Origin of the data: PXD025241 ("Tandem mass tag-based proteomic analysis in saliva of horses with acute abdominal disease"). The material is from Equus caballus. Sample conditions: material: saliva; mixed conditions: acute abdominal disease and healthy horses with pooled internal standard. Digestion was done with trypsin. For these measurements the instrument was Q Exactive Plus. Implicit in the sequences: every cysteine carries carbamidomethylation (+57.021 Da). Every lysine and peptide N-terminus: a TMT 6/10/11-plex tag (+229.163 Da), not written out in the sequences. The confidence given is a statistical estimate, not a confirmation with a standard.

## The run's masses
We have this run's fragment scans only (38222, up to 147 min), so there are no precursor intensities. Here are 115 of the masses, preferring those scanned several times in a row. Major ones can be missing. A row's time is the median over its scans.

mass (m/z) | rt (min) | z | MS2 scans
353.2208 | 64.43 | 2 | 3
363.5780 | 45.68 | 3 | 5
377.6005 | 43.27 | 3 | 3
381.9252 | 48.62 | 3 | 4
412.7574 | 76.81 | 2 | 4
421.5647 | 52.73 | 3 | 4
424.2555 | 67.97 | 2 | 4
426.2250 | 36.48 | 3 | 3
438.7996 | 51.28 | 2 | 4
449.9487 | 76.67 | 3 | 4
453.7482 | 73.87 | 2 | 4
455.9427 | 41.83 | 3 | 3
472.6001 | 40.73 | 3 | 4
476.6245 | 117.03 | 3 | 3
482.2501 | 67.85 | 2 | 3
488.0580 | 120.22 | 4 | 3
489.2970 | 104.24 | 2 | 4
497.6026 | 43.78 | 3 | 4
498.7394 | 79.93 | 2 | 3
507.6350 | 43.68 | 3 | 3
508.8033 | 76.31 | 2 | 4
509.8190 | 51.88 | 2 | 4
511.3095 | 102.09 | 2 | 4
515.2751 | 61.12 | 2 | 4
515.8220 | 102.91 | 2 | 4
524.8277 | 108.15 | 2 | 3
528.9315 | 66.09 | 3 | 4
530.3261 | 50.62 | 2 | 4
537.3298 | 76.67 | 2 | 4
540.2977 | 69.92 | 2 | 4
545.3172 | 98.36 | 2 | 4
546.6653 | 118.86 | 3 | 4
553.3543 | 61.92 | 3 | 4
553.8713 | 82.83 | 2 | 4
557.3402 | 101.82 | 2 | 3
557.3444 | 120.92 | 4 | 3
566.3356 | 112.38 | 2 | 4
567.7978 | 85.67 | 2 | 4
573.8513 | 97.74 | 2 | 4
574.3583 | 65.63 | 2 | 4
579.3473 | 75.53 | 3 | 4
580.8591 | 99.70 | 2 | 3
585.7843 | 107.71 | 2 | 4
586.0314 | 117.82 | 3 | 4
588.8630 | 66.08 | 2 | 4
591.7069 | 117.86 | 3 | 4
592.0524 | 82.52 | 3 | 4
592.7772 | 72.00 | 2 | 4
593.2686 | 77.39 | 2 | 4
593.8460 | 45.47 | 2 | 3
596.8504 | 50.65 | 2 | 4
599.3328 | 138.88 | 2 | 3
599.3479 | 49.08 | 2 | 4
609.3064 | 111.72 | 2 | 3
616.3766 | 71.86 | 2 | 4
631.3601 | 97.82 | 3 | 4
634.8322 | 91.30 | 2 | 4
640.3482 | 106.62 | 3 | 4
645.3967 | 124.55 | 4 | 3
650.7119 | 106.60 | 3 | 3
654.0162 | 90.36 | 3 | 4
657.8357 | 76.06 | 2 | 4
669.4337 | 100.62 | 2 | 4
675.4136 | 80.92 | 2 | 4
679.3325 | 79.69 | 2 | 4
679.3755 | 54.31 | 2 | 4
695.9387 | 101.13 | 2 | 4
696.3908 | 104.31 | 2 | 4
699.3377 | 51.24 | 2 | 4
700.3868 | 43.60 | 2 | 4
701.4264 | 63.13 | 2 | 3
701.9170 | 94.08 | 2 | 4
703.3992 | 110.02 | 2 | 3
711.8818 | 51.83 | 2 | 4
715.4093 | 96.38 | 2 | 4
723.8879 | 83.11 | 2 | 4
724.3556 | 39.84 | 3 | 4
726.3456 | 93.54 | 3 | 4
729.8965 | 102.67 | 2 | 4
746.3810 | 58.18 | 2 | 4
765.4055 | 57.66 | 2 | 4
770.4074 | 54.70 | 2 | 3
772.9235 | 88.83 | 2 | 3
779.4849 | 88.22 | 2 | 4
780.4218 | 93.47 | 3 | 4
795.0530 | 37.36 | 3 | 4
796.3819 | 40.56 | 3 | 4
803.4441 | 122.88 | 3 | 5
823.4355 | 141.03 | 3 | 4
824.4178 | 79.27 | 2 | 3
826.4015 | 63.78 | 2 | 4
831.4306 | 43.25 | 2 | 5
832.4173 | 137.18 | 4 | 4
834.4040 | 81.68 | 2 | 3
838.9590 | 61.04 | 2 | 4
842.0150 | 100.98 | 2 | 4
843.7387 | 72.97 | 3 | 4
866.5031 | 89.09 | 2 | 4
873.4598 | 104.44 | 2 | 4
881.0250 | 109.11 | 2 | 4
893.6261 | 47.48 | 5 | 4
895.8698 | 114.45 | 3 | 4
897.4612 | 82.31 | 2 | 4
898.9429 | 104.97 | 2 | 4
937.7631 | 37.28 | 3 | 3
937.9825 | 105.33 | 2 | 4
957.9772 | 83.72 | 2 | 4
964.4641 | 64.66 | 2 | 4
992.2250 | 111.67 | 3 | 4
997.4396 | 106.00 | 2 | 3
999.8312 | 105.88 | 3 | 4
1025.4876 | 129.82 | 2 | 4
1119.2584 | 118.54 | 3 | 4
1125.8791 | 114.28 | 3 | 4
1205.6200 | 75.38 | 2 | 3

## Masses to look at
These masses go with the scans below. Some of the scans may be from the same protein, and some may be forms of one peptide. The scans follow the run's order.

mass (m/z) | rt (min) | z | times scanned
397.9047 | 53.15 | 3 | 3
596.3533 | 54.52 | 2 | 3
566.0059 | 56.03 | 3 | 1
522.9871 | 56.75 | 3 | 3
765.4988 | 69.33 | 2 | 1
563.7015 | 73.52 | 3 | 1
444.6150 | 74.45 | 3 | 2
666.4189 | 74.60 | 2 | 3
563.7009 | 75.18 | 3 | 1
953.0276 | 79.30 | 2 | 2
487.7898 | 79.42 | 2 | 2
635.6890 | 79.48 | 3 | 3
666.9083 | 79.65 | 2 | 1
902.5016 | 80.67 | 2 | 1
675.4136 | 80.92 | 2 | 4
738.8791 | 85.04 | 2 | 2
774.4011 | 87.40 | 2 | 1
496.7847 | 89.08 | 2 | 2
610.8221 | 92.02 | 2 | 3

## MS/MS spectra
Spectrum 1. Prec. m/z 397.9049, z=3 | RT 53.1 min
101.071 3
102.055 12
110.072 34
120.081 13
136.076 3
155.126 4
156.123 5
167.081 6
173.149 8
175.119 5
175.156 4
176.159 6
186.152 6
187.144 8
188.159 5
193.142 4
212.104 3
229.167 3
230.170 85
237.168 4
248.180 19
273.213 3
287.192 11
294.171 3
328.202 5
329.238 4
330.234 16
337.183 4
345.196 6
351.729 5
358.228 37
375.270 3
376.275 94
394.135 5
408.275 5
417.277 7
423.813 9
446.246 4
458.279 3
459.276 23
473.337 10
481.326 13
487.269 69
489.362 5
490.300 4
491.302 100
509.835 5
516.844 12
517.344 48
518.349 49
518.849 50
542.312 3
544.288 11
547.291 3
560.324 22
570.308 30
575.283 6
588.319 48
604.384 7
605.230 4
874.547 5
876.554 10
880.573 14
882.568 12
Proposed sequence: GAETIDK
Conf.: high, 99%
Runners-up: nothing close
Source protein: Parotid secretory protein (Q0PMN3)
Ions assigned:
102.06: immonium E
230.17: intact tag
287.19: b1
330.23: a2
358.23: b2
376.28: y1
459.28: a3
487.27: b3
491.30: y2
560.32: a4
570.31: b4-H2O
588.32: b4
604.38: y3

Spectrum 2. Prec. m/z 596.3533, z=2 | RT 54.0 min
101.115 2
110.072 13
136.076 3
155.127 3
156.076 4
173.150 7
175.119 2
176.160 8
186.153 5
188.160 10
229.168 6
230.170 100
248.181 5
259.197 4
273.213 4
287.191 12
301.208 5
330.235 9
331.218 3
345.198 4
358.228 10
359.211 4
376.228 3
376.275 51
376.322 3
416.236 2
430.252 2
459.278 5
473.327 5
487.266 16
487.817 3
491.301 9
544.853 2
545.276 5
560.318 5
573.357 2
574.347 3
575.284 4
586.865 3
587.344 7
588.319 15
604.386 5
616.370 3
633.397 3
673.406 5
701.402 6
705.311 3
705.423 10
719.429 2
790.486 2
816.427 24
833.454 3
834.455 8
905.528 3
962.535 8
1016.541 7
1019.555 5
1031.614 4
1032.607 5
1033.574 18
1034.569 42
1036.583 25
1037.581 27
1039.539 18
Same neutral mass as scan 1, at another charge. Recurring here: that scan's b1, b2, b3, b4, y1, y2 and y3.
Proposed sequence: GAETIDK
Conf.: high, 99%
Runners-up: nothing close
Source protein: Parotid secretory protein (Q0PMN3)
Ions assigned:
230.17: intact tag
259.20: a1
287.19: b1
330.24: a2
358.23: b2
376.28: y1
459.28: a3
487.27: b3
491.30: y2
587.34: prec-H2O++
588.32: b4
604.39: y3
673.41: a5
701.40: b5
816.43: b6

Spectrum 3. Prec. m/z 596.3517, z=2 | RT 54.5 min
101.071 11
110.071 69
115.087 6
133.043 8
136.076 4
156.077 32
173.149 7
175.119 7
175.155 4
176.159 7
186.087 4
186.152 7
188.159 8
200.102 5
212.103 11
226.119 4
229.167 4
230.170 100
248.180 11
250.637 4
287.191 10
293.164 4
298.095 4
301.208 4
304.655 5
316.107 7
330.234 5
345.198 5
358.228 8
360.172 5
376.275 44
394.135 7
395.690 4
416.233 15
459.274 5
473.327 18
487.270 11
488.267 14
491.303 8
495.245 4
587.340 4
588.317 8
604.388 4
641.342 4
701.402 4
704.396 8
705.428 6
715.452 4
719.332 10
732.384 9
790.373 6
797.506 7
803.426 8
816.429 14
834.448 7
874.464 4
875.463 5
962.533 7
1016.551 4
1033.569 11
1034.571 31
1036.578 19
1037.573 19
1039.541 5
The same precursor as scan 2. Shared peaks include that scan's b2, b3, b4, b5, b6, y1, y2 and y3.
Proposed sequence: GAETIDK
Conf.: high, 99%
Runners-up: nothing close
Source protein: Parotid secretory protein (Q0PMN3)
Ions assigned:
230.17: intact tag
287.19: b1
330.23: a2
358.23: b2
376.28: y1
459.27: a3
487.27: b3
491.30: y2
587.34: prec-H2O++
588.32: b4
604.39: y3
701.40: b5
705.43: y4
816.43: b6

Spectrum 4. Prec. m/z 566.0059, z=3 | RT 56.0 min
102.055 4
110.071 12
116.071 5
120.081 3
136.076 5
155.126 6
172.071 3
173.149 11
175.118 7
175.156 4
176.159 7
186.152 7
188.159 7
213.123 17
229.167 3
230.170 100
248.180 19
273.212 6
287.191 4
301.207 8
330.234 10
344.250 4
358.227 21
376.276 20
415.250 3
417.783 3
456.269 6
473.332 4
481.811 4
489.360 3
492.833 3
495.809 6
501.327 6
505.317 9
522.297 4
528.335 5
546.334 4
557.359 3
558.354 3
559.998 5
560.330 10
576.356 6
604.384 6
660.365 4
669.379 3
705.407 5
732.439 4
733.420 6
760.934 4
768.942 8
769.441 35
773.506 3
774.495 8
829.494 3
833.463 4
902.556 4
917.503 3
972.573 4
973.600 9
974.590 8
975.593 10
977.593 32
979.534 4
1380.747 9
Proposed sequence: QKFQEAEK as its M+1 isotope
Conf.: high, 99%
Runners-up: nothing close
Source protein: Parotid secretory protein (Q0PMN3)
Ions assigned:
102.06: immonium E
120.08: immonium F
230.17: intact tag
330.23: a1
358.23: b1
376.28: y1
495.81: b4++
505.32: y2
558.35: y3-H2O
560.00: prec-NH3+++
560.33: b5++
576.36: y3
660.37: b7++
705.41: y4
833.46: y5
973.60: b4-NH3

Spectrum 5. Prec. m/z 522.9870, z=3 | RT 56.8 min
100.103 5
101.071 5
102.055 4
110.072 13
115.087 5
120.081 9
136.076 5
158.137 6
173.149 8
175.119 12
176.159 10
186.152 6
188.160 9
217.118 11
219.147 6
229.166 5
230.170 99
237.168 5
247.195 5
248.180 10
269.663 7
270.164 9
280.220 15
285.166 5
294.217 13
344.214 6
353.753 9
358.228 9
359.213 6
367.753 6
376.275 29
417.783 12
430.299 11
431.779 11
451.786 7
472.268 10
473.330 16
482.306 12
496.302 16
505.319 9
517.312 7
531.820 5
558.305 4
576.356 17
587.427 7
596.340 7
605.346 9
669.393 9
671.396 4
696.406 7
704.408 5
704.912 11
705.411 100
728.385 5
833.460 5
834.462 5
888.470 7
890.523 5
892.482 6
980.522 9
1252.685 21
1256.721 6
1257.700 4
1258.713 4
Proposed sequence: KFQEAEK
Conf.: high, 98%
Runners-up: nothing close
Source protein: Parotid secretory protein (Q0PMN3)
Ions assigned:
101.07: immonium Q
102.06: immonium E
120.08: immonium F
230.17: intact tag
294.22: b1++
367.75: b2++
376.28: y1
431.78: b3++
496.30: b4++
505.32: y2
517.31: prec-NH3+++
531.82: b5++
576.36: y3
587.43: b1
596.34: b6++
833.46: y5
834.46: y5 M+1
980.52: y6

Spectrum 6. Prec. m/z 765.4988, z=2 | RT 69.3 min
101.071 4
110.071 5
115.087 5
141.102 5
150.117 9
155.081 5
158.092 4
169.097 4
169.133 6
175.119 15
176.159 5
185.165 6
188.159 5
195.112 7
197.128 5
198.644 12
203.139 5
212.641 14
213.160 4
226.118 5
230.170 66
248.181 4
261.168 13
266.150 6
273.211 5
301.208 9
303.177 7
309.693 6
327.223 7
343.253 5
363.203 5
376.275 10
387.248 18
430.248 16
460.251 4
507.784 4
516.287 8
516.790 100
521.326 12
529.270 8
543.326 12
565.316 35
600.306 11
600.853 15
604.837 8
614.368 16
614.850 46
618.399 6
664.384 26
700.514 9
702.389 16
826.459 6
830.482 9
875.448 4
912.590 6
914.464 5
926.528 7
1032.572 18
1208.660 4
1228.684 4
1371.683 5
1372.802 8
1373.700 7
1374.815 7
Proposed sequence: LKPDLEK
Conf.: very low, 25%
Runners-up: nothing close
Source protein: Parotid secretory protein (Q0PMN3), if the peptide is right
Ions assigned:
230.17: intact tag
343.25: b1
376.28: y1
618.40: y3
700.51: b2
830.48: y5
912.59: b4

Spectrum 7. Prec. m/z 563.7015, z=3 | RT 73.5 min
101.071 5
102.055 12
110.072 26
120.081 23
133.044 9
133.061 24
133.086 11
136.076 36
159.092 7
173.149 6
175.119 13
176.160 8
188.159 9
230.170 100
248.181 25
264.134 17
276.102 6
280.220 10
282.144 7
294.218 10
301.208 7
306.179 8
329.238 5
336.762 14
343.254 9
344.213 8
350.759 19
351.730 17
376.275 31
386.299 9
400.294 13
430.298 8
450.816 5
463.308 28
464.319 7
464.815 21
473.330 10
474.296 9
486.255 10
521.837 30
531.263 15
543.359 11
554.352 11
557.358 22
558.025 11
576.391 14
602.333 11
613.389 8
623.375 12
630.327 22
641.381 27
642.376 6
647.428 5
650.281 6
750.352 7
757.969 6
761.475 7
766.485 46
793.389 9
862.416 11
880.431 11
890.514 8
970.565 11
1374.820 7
Proposed sequence: KLVENALSK
Conf.: high, 99%
Runners-up: nothing close
Source protein: Parotid secretory protein (Q0PMN3)
Ions assigned:
102.06: immonium E
230.17: intact tag
294.22: b1++
350.76: b2++
376.28: y1
400.29: b3++
463.31: y2
464.82: b4++
521.84: b5++
557.36: b6++
558.03: prec-NH3+++
576.39: y3
647.43: y4
761.48: y5
890.51: y6

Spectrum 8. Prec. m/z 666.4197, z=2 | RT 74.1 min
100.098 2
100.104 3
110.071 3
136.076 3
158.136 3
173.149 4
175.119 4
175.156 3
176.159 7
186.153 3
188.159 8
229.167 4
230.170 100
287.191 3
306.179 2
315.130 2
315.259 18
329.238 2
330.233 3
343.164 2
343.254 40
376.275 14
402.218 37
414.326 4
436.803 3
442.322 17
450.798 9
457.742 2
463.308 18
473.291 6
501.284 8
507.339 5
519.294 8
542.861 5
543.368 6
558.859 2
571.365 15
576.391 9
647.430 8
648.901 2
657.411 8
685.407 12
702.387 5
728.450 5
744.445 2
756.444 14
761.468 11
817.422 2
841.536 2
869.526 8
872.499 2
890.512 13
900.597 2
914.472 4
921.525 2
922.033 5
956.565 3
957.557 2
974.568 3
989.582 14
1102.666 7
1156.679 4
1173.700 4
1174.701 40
Relative to scan 7, the neutral mass is about 357.26 Da lighter. Shared peaks include scan 7's y1, y2, y3, y4, y5 and y6.
Proposed sequence: LVENALSK
Conf.: high, 99%
Runners-up: nothing close
Source protein: Parotid secretory protein (Q0PMN3)
Ions assigned:
230.17: intact tag
315.13: internal-ENA
315.26: a1
343.25: b1
376.28: y1
414.33: a2
442.32: b2
463.31: y2
543.37: a3
571.37: b3
576.39: y3
647.43: y4
657.41: prec-H2O++
685.41: b4
728.45: a5
744.45: y5-NH3
756.44: b5
761.47: y5
841.54: a6
869.53: b6
872.50: y6-H2O
890.51: y6
956.57: b7
989.58: y7

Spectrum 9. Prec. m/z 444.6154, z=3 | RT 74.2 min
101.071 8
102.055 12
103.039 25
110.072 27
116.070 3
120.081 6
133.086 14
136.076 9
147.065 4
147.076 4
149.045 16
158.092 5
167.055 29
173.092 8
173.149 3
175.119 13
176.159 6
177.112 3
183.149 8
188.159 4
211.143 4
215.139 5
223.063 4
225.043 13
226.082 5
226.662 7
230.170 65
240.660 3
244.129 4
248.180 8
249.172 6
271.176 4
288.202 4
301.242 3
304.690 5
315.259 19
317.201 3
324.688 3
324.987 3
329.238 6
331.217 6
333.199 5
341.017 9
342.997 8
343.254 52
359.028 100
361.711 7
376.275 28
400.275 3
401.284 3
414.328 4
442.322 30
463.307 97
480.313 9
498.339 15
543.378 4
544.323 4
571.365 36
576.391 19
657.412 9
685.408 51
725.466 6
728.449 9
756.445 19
Same neutral mass as scan 8, at another charge and at about the same time. The peaks in common include scan 8's b1, b2, b3, b4, b5, y1, y2 and y3.
Proposed sequence: LVENALSK
Conf.: high, 99%
Runners-up: nothing close
Source protein: Parotid secretory protein (Q0PMN3)
Ions assigned:
102.06: immonium E
230.17: intact tag
315.26: a1
343.25: b1
376.28: y1
414.33: a2
442.32: b2
463.31: y2
571.37: b3
576.39: y3
657.41: a4
685.41: b4
728.45: a5
756.45: b5

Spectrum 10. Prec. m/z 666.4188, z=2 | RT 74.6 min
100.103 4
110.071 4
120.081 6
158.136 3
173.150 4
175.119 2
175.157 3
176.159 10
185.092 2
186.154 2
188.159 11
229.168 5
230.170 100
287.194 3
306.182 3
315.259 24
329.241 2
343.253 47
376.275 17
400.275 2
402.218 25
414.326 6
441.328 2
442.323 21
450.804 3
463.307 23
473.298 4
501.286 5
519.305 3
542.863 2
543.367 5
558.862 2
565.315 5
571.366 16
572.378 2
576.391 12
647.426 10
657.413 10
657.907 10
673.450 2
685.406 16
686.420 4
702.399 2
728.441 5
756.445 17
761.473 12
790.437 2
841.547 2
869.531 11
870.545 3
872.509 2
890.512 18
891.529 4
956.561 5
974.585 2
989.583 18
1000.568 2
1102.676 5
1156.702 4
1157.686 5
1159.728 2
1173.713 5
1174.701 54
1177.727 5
Same neutral mass as scan 9, at another charge and at about the same time. The peaks in common include that scan's b1, b2, b3, b4, b5, y1, y2 and y3.
Proposed sequence: LVENALSK
Conf.: high, 99%
Runners-up: nothing close
Source protein: Parotid secretory protein (Q0PMN3)
Ions assigned:
230.17: intact tag
315.26: a1
343.25: b1
376.28: y1
414.33: a2
442.32: b2
463.31: y2
543.37: a3
571.37: b3
576.39: y3
647.43: y4
657.41: prec-H2O++
657.91: prec-NH3++
685.41: b4
756.45: b5
761.47: y5
869.53: b6
872.51: y6-H2O
890.51: y6
956.56: b7
989.58: y7

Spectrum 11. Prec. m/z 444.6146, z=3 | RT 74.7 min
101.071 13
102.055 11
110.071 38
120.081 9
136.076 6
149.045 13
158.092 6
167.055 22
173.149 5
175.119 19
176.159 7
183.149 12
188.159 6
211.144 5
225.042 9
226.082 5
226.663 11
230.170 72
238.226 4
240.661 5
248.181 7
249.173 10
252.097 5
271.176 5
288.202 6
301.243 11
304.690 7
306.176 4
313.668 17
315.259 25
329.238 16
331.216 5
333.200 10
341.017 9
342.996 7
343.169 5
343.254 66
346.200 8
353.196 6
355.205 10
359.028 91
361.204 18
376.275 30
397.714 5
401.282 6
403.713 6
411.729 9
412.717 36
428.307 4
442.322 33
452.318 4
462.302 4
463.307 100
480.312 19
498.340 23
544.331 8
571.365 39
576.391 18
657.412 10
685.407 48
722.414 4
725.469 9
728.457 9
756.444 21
The same neutral mass as scan 10, in a different charge state and at about the same time. Shared peaks include that scan's b1, b2, b3, b4, b5, y1, y2 and y3.
Proposed sequence: LVENALSK
Conf.: high, 99%
Runners-up: nothing close
Source protein: Parotid secretory protein (Q0PMN3)
Ions assigned:
102.06: immonium E
230.17: intact tag
315.26: a1
343.25: b1
376.28: y1
442.32: b2
463.31: y2
571.37: b3
576.39: y3
657.41: a4
685.41: b4
756.44: b5

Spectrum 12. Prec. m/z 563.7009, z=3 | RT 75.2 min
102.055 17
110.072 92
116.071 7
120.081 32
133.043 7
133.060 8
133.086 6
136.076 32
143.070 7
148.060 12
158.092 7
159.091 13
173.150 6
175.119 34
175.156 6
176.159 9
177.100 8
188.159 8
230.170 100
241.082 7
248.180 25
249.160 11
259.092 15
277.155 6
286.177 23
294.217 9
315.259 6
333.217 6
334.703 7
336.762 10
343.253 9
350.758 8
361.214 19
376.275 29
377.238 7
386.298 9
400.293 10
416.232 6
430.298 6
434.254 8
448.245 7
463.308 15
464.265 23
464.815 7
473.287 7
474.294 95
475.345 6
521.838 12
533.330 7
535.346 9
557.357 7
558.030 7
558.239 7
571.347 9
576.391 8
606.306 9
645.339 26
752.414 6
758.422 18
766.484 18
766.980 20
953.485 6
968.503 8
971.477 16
The same precursor as scan 7, but 2 min later. Shared peaks include that scan's b2++, b3++, b4++, b5++, b6++, y1, y2 and y3.
Proposed sequence: KLVENALSK
Conf.: fairly high, 90%
Runners-up: nothing close
Source protein: Parotid secretory protein (Q0PMN3)
Ions assigned:
102.06: immonium E
230.17: intact tag
294.22: b1++
350.76: b2++
376.28: y1
400.29: b3++
463.31: y2
464.82: b4++
521.84: b5++
557.36: b6++
558.03: prec-NH3+++
576.39: y3

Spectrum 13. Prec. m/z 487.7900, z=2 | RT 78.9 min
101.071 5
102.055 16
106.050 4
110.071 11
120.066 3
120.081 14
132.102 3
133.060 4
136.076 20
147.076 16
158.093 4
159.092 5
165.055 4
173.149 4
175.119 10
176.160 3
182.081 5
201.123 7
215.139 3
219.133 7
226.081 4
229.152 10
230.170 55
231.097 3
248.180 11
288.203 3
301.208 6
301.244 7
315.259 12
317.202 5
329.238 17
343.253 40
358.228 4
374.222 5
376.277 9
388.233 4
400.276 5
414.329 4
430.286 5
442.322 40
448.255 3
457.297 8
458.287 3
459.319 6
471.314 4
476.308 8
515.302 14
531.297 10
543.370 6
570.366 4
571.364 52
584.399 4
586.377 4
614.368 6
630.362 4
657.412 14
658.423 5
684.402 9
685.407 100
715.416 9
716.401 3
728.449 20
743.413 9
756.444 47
Compared with scan 11, the neutral mass is about 357.26 Da lighter. Shared peaks include that scan's b1, b2, b3, b4 and b5. Shifted by that mass: that scan's y2 to 106.05 (y1 here), y3 to 219.13 (y2 here).
Proposed sequence: LVENALS
Conf.: high, 98%
Runners-up: nothing close
Source protein: Parotid secretory protein (Q0PMN3)
Ions assigned:
102.06: immonium E
106.05: y1
201.12: y2-H2O
219.13: y2
230.17: intact tag
315.26: a1
343.25: b1
414.33: a2
442.32: b2
543.37: a3
571.36: b3
657.41: a4
685.41: b4
728.45: a5
756.44: b5

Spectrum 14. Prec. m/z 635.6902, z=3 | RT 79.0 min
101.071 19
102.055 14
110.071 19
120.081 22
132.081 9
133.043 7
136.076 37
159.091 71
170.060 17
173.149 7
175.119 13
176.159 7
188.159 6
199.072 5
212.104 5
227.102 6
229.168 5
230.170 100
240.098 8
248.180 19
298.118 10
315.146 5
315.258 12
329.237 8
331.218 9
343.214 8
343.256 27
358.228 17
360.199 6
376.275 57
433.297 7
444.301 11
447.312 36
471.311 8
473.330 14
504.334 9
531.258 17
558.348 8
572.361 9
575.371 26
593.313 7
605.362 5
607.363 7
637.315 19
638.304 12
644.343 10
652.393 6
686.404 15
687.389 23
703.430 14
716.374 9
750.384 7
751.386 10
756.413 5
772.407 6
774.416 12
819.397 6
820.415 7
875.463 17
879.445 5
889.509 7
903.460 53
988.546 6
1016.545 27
Proposed sequence: TIQDSEIWQQAK
Conf.: high, 99%
Runners-up: nothing close
Source protein: Parotid secretory protein (Q0PMN3)
Ions assigned:
101.07: immonium Q
102.06: immonium E
159.09: immonium W
230.17: intact tag
331.22: b1
376.28: y1
444.30: b2
447.31: y2
558.35: y3-NH3
572.36: b3
575.37: y3
686.40: y4-NH3
687.39: b4
703.43: y4
756.41: b5-H2O
774.42: b5
875.46: a6
889.51: y5
903.46: b6
988.55: a7
1016.55: b7

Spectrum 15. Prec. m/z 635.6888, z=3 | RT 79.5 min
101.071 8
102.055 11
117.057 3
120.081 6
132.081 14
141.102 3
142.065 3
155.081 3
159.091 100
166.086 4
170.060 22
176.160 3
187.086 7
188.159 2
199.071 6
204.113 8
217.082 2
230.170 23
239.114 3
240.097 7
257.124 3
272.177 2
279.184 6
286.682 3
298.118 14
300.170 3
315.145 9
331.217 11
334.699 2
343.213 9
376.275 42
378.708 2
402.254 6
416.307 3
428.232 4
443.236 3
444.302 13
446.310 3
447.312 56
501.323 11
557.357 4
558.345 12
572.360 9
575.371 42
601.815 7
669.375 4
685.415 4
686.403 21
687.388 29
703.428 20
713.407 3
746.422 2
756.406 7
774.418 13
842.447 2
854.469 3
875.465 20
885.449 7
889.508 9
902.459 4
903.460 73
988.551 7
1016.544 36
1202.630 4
Same precursor as scan 14. The peaks in common include scan 14's b5, b6, b7, y1, y2, y3, y4 and y5.
Proposed sequence: TIQDSEIWQQAK
Conf.: high, 99%
Runners-up: nothing close
Source protein: Parotid secretory protein (Q0PMN3)
Ions assigned:
101.07: immonium Q
102.06: immonium E
159.09: immonium W
199.07: internal-SE-H2O
217.08: internal-SE
230.17: intact tag
257.12: internal-QQ
272.18: internal-IW-CO
300.17: internal-IW
315.15: internal-WQ
331.22: b1
376.28: y1
416.31: a2
444.30: b2
447.31: y2
557.36: y3-H2O
558.35: y3-NH3
572.36: b3
575.37: y3
669.38: b4-H2O
685.42: y4-H2O
686.40: y4-NH3
687.39: b4
703.43: y4
746.42: a5
756.41: b5-H2O
774.42: b5
875.47: a6
885.45: b6-H2O
889.51: y5
903.46: b6
988.55: a7
1016.54: b7
1202.63: b8

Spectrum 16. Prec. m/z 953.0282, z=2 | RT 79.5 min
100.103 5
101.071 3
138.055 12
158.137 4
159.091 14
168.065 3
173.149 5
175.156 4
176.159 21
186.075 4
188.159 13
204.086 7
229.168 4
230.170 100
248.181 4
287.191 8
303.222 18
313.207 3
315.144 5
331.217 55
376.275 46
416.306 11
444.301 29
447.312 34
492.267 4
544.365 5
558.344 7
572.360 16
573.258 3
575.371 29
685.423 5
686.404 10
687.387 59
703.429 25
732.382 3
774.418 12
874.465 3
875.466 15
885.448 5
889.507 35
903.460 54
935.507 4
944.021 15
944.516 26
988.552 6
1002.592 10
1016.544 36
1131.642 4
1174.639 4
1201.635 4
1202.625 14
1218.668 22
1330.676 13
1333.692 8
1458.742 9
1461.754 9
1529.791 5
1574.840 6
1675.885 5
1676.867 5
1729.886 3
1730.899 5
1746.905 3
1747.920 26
The same neutral mass as scan 15, at another charge and at about the same time. Shared peaks include that scan's b6, b7, b8, y1, y2, y3, y4 and y5.
Proposed sequence: TIQDSEIWQQAK
Conf.: high, 99%
Runners-up: nothing close
Source protein: Parotid secretory protein (Q0PMN3)
Ions assigned:
101.07: immonium Q
159.09: immonium W
230.17: intact tag
303.22: a1
315.14: internal-WQ
331.22: b1
376.28: y1
416.31: a2
444.30: b2
447.31: y2
544.37: a3
558.34: y3-NH3
572.36: b3
575.37: y3
685.42: y4-H2O
686.40: y4-NH3
687.39: b4
703.43: y4
774.42: b5
875.47: a6
885.45: b6-H2O
889.51: y5
903.46: b6
944.02: prec-H2O++
944.52: prec-NH3++
988.55: a7
1002.59: y6
1016.54: b7
1131.64: y7
1201.64: y8-NH3
1202.63: b8
1218.67: y8
1330.68: b9
1333.69: y9
1458.74: b10
1461.75: y10
1529.79: b11
1574.84: y11

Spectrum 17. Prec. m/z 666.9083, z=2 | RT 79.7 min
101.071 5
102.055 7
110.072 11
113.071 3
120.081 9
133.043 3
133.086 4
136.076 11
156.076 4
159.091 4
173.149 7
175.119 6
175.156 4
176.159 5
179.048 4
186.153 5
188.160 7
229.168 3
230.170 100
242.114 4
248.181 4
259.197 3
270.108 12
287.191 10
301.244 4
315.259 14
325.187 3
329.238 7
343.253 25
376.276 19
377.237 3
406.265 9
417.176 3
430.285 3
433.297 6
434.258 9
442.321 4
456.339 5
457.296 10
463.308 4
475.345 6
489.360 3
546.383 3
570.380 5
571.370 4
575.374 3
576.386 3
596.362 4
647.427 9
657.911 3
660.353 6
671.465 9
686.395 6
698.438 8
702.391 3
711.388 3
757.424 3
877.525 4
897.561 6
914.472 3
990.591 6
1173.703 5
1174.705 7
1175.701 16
Against scan 8, the neutral mass is about 0.98 Da heavier. The peaks in common include that scan's b1, b2, b3, y1, y2, y3 and y4. Shifted by that mass: scan 8's b4 to 686.40, b5 to 757.42.
Proposed sequence: LVEN(+0.98)ALSK
Conf.: high, 99%
Runners-up: nothing close
Source protein: Parotid secretory protein (Q0PMN3)
Ions assigned:
102.06: immonium E
230.17: intact tag
315.26: a1
343.25: b1
376.28: y1
442.32: b2
463.31: y2
571.37: b3
576.39: y3
647.43: y4
657.91: prec-H2O++
686.40: b4
757.42: b5

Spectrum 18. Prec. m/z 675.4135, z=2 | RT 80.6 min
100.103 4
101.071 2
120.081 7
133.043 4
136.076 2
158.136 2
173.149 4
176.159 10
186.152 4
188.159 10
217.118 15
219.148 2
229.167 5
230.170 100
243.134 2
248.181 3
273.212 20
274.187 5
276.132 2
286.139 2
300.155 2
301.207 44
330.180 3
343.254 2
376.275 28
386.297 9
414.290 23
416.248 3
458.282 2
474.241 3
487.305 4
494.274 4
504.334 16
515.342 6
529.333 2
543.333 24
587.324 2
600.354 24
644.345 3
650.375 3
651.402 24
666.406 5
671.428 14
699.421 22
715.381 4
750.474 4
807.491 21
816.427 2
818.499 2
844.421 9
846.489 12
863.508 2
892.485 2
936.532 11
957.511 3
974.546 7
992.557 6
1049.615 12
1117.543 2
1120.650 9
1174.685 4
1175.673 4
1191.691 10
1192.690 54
Proposed sequence: ALEGVFQK
Conf.: high, 99%
Runners-up: nothing close
Source protein: Parotid secretory protein (Q0PMN3)
Ions assigned:
101.07: immonium Q
120.08: immonium F
230.17: intact tag
243.13: internal-LE
273.21: a1
276.13: internal-FQ
286.14: internal-EGV
300.16: internal-LEG
301.21: b1
376.28: y1
386.30: a2
414.29: b2
487.31: y2-NH3
504.33: y2
515.34: a3
543.33: b3
600.35: b4
651.40: y3
666.41: prec-H2O++
671.43: a5
699.42: b5
750.47: y4
807.49: y5
818.50: a6
846.49: b6
936.53: y6
974.55: b7
1049.62: y7

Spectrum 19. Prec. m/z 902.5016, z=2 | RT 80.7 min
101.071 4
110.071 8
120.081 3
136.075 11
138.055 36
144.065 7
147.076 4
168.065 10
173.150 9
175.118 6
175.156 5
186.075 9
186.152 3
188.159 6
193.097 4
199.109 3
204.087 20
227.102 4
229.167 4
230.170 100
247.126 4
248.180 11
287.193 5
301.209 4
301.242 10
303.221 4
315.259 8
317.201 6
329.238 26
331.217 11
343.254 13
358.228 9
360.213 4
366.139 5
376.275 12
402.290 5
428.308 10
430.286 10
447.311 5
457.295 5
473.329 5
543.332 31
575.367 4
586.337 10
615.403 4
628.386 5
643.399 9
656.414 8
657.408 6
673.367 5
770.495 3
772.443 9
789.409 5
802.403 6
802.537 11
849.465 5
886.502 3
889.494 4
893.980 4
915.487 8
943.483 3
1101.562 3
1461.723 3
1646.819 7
Against scan 16, this peptide measures about 101.05 Da lighter. Shared peaks include scan 16's y1, y2, y3, y5 and y10. Shifted by that mass: that scan's b2 to 343.25 (b1 here), b4 to 586.34 (b3 here), b5 to 673.37 (b4 here), b6 to 802.40 (b5 here), b7 to 915.49 (b6 here).
Proposed sequence: IQDSEIWQQAK
Conf.: high, 99%
Runners-up: nothing close
Source protein: Parotid secretory protein (Q0PMN3)
Ions assigned:
101.07: immonium Q
230.17: intact tag
315.26: a1
343.25: b1
376.28: y1
430.29: y2-NH3
447.31: y2
575.37: y3
586.34: b3
673.37: b4
802.40: b5
889.49: y5
893.98: prec-NH3++
915.49: b6
1101.56: b7
1461.72: y10

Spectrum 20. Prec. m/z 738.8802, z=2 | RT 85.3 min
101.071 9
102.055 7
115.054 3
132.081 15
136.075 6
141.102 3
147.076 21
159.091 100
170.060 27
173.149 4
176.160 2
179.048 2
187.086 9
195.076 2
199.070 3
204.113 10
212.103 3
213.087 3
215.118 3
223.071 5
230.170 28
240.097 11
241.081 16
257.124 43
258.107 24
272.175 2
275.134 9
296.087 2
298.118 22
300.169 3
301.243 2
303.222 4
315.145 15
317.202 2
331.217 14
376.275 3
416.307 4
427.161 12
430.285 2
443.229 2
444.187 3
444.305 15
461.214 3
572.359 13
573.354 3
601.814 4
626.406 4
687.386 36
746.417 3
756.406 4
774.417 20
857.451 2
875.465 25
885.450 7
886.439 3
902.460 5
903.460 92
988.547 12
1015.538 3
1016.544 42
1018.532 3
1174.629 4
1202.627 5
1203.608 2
Compared with scan 16, the neutral mass is about 428.30 Da lighter. Shared peaks include that scan's b1, b2, b3, b4, b5, b6, b7 and b8. Shifted by that mass: that scan's y3 to 147.08 (y1 here), y4 to 275.13 (y2 here), y5 to 461.21 (y3 here).
Proposed sequence: TIQDSEIWQQ
Conf.: high, 99%
Runners-up: nothing close
Source protein: Parotid secretory protein (Q0PMN3)
Ions assigned:
101.07: immonium Q
102.06: immonium E
147.08: y1
159.09: immonium W
230.17: intact tag
257.12: y2-H2O
258.11: y2-NH3
272.18: internal-IW-CO
275.13: y2
300.17: internal-IW
303.22: a1
315.15: internal-WQ
331.22: b1
416.31: a2
444.19: y3-NH3
444.31: b2
461.21: y3
572.36: b3
687.39: b4
756.41: b5-H2O
774.42: b5
875.47: a6
885.45: b6-H2O
886.44: b6-NH3
903.46: b6
988.55: a7
1016.54: b7
1174.63: a8
1202.63: b8

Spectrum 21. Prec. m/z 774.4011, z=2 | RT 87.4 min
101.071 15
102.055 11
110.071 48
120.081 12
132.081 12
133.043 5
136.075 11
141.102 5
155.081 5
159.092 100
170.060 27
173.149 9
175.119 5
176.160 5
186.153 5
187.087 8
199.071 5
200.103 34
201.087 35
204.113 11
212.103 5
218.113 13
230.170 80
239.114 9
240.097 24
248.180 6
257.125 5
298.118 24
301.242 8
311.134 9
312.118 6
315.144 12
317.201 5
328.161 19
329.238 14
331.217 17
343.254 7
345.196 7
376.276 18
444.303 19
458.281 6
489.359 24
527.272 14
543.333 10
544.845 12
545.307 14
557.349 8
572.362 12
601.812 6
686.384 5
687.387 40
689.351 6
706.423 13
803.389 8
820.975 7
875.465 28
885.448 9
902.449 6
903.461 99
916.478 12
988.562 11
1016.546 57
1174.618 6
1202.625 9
Compared with scan 20, this peptide measures about 71.04 Da heavier. Shared peaks include scan 20's b1, b2, b3, b4, b6, b7 and b8. Shifted by that mass: scan 20's y1 to 218.11 (y2 here).
Proposed sequence: TIQDSEIWQQA
Conf.: high, 99%
Runners-up: nothing close
Source protein: Parotid secretory protein (Q0PMN3)
Ions assigned:
101.07: immonium Q
102.06: immonium E
159.09: immonium W
200.10: y2-H2O
201.09: y2-NH3
218.11: y2
230.17: intact tag
328.16: y3-H2O
331.22: b1
444.30: b2
572.36: b3
687.39: b4
875.47: a6
885.45: b6-H2O
903.46: b6
1016.55: b7
1202.63: b8

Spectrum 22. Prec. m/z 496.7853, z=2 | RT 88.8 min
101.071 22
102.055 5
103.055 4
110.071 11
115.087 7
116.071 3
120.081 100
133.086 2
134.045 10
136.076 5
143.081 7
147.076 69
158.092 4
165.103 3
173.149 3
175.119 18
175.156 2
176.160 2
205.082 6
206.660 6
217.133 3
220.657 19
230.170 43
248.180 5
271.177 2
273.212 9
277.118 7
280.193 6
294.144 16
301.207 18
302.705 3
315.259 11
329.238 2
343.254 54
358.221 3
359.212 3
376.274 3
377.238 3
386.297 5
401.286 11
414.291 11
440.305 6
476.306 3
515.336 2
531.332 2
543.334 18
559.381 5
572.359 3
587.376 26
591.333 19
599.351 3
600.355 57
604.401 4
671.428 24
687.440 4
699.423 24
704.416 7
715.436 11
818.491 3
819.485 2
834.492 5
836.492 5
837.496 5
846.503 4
Against scan 18, this peptide measures about 357.26 Da lighter. Recurring here: that scan's b1, b2, b3, b4 and b5. Shifted by that mass: that scan's y2 to 147.08 (y1 here), y3 to 294.14 (y2 here).
Proposed sequence: ALEGVFQ
Conf.: high, 98%
Runners-up: nothing close
Source protein: Parotid secretory protein (Q0PMN3)
Ions assigned:
101.07: immonium Q
102.06: immonium E
120.08: immonium F
147.08: y1
230.17: intact tag
273.21: a1
277.12: y2-NH3
294.14: y2
301.21: b1
386.30: a2
414.29: b2
515.34: a3
543.33: b3
572.36: a4
600.36: b4
671.43: a5
699.42: b5

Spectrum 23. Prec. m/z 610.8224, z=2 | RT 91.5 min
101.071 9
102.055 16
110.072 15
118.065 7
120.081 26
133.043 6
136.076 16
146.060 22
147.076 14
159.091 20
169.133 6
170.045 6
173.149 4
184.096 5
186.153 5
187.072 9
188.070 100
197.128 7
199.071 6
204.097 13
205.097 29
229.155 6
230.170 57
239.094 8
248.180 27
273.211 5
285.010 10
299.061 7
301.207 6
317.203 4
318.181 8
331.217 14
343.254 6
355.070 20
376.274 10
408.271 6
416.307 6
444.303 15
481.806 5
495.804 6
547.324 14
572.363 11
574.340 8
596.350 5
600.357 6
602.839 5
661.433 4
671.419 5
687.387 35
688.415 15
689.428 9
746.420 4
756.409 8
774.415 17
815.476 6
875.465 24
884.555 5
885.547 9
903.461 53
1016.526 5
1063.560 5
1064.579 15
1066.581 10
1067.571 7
Against scan 20, this peptide measures about 256.12 Da lighter. Recurring here: that scan's b1, b2, b3, b4, b5 and b6. Shifted by that mass: scan 20's y3 to 205.10 (y1 here).
Proposed sequence: TIQDSEIW
Conf.: high, 99%
Runners-up: nothing close
Source protein: Parotid secretory protein (Q0PMN3)
Ions assigned:
101.07: immonium Q
102.06: immonium E
159.09: immonium W
205.10: y1
230.17: intact tag
318.18: y2
331.22: b1
416.31: a2
444.30: b2
572.36: b3
687.39: b4
746.42: a5
756.41: b5-H2O
774.42: b5
875.47: a6
903.46: b6

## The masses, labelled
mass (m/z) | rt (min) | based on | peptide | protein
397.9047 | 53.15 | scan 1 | GAETIDK | Parotid secretory protein (Q0PMN3)
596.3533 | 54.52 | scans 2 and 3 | GAETIDK | Parotid secretory protein (Q0PMN3)
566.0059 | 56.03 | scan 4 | QKFQEAEK as its M+1 isotope | Parotid secretory protein (Q0PMN3)
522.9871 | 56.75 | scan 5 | KFQEAEK | Parotid secretory protein (Q0PMN3)
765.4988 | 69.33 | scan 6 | LKPDLEK (only a guess) | Parotid secretory protein (Q0PMN3), if the peptide is right
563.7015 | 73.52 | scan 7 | KLVENALSK | Parotid secretory protein (Q0PMN3)
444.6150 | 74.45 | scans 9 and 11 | LVENALSK | Parotid secretory protein (Q0PMN3)
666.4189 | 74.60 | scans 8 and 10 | LVENALSK | Parotid secretory protein (Q0PMN3)
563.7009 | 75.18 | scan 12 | KLVENALSK | Parotid secretory protein (Q0PMN3)
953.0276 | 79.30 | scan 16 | TIQDSEIWQQAK | Parotid secretory protein (Q0PMN3)
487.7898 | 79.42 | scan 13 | LVENALS | Parotid secretory protein (Q0PMN3)
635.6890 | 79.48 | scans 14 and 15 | TIQDSEIWQQAK | Parotid secretory protein (Q0PMN3)
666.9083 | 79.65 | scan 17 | LVEN(+0.98)ALSK | Parotid secretory protein (Q0PMN3)
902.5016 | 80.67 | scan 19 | IQDSEIWQQAK | Parotid secretory protein (Q0PMN3)
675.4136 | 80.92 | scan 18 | ALEGVFQK | Parotid secretory protein (Q0PMN3)
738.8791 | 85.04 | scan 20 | TIQDSEIWQQ | Parotid secretory protein (Q0PMN3)
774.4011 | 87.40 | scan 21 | TIQDSEIWQQA | Parotid secretory protein (Q0PMN3)
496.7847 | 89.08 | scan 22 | ALEGVFQ | Parotid secretory protein (Q0PMN3)
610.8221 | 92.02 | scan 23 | TIQDSEIW | Parotid secretory protein (Q0PMN3)

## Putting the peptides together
- Scans 1, 2, 3, 4, 5, 7, 8, 9, 10, 11, 12, 13, 14, 15, 16, 17, 18, 19, 20, 21, 22 and 23: 13 peptides of Parotid secretory protein (Q0PMN3). These scans cover residues 43-57 and 64-91 of its 249 residues. Scan 6 may belong here too.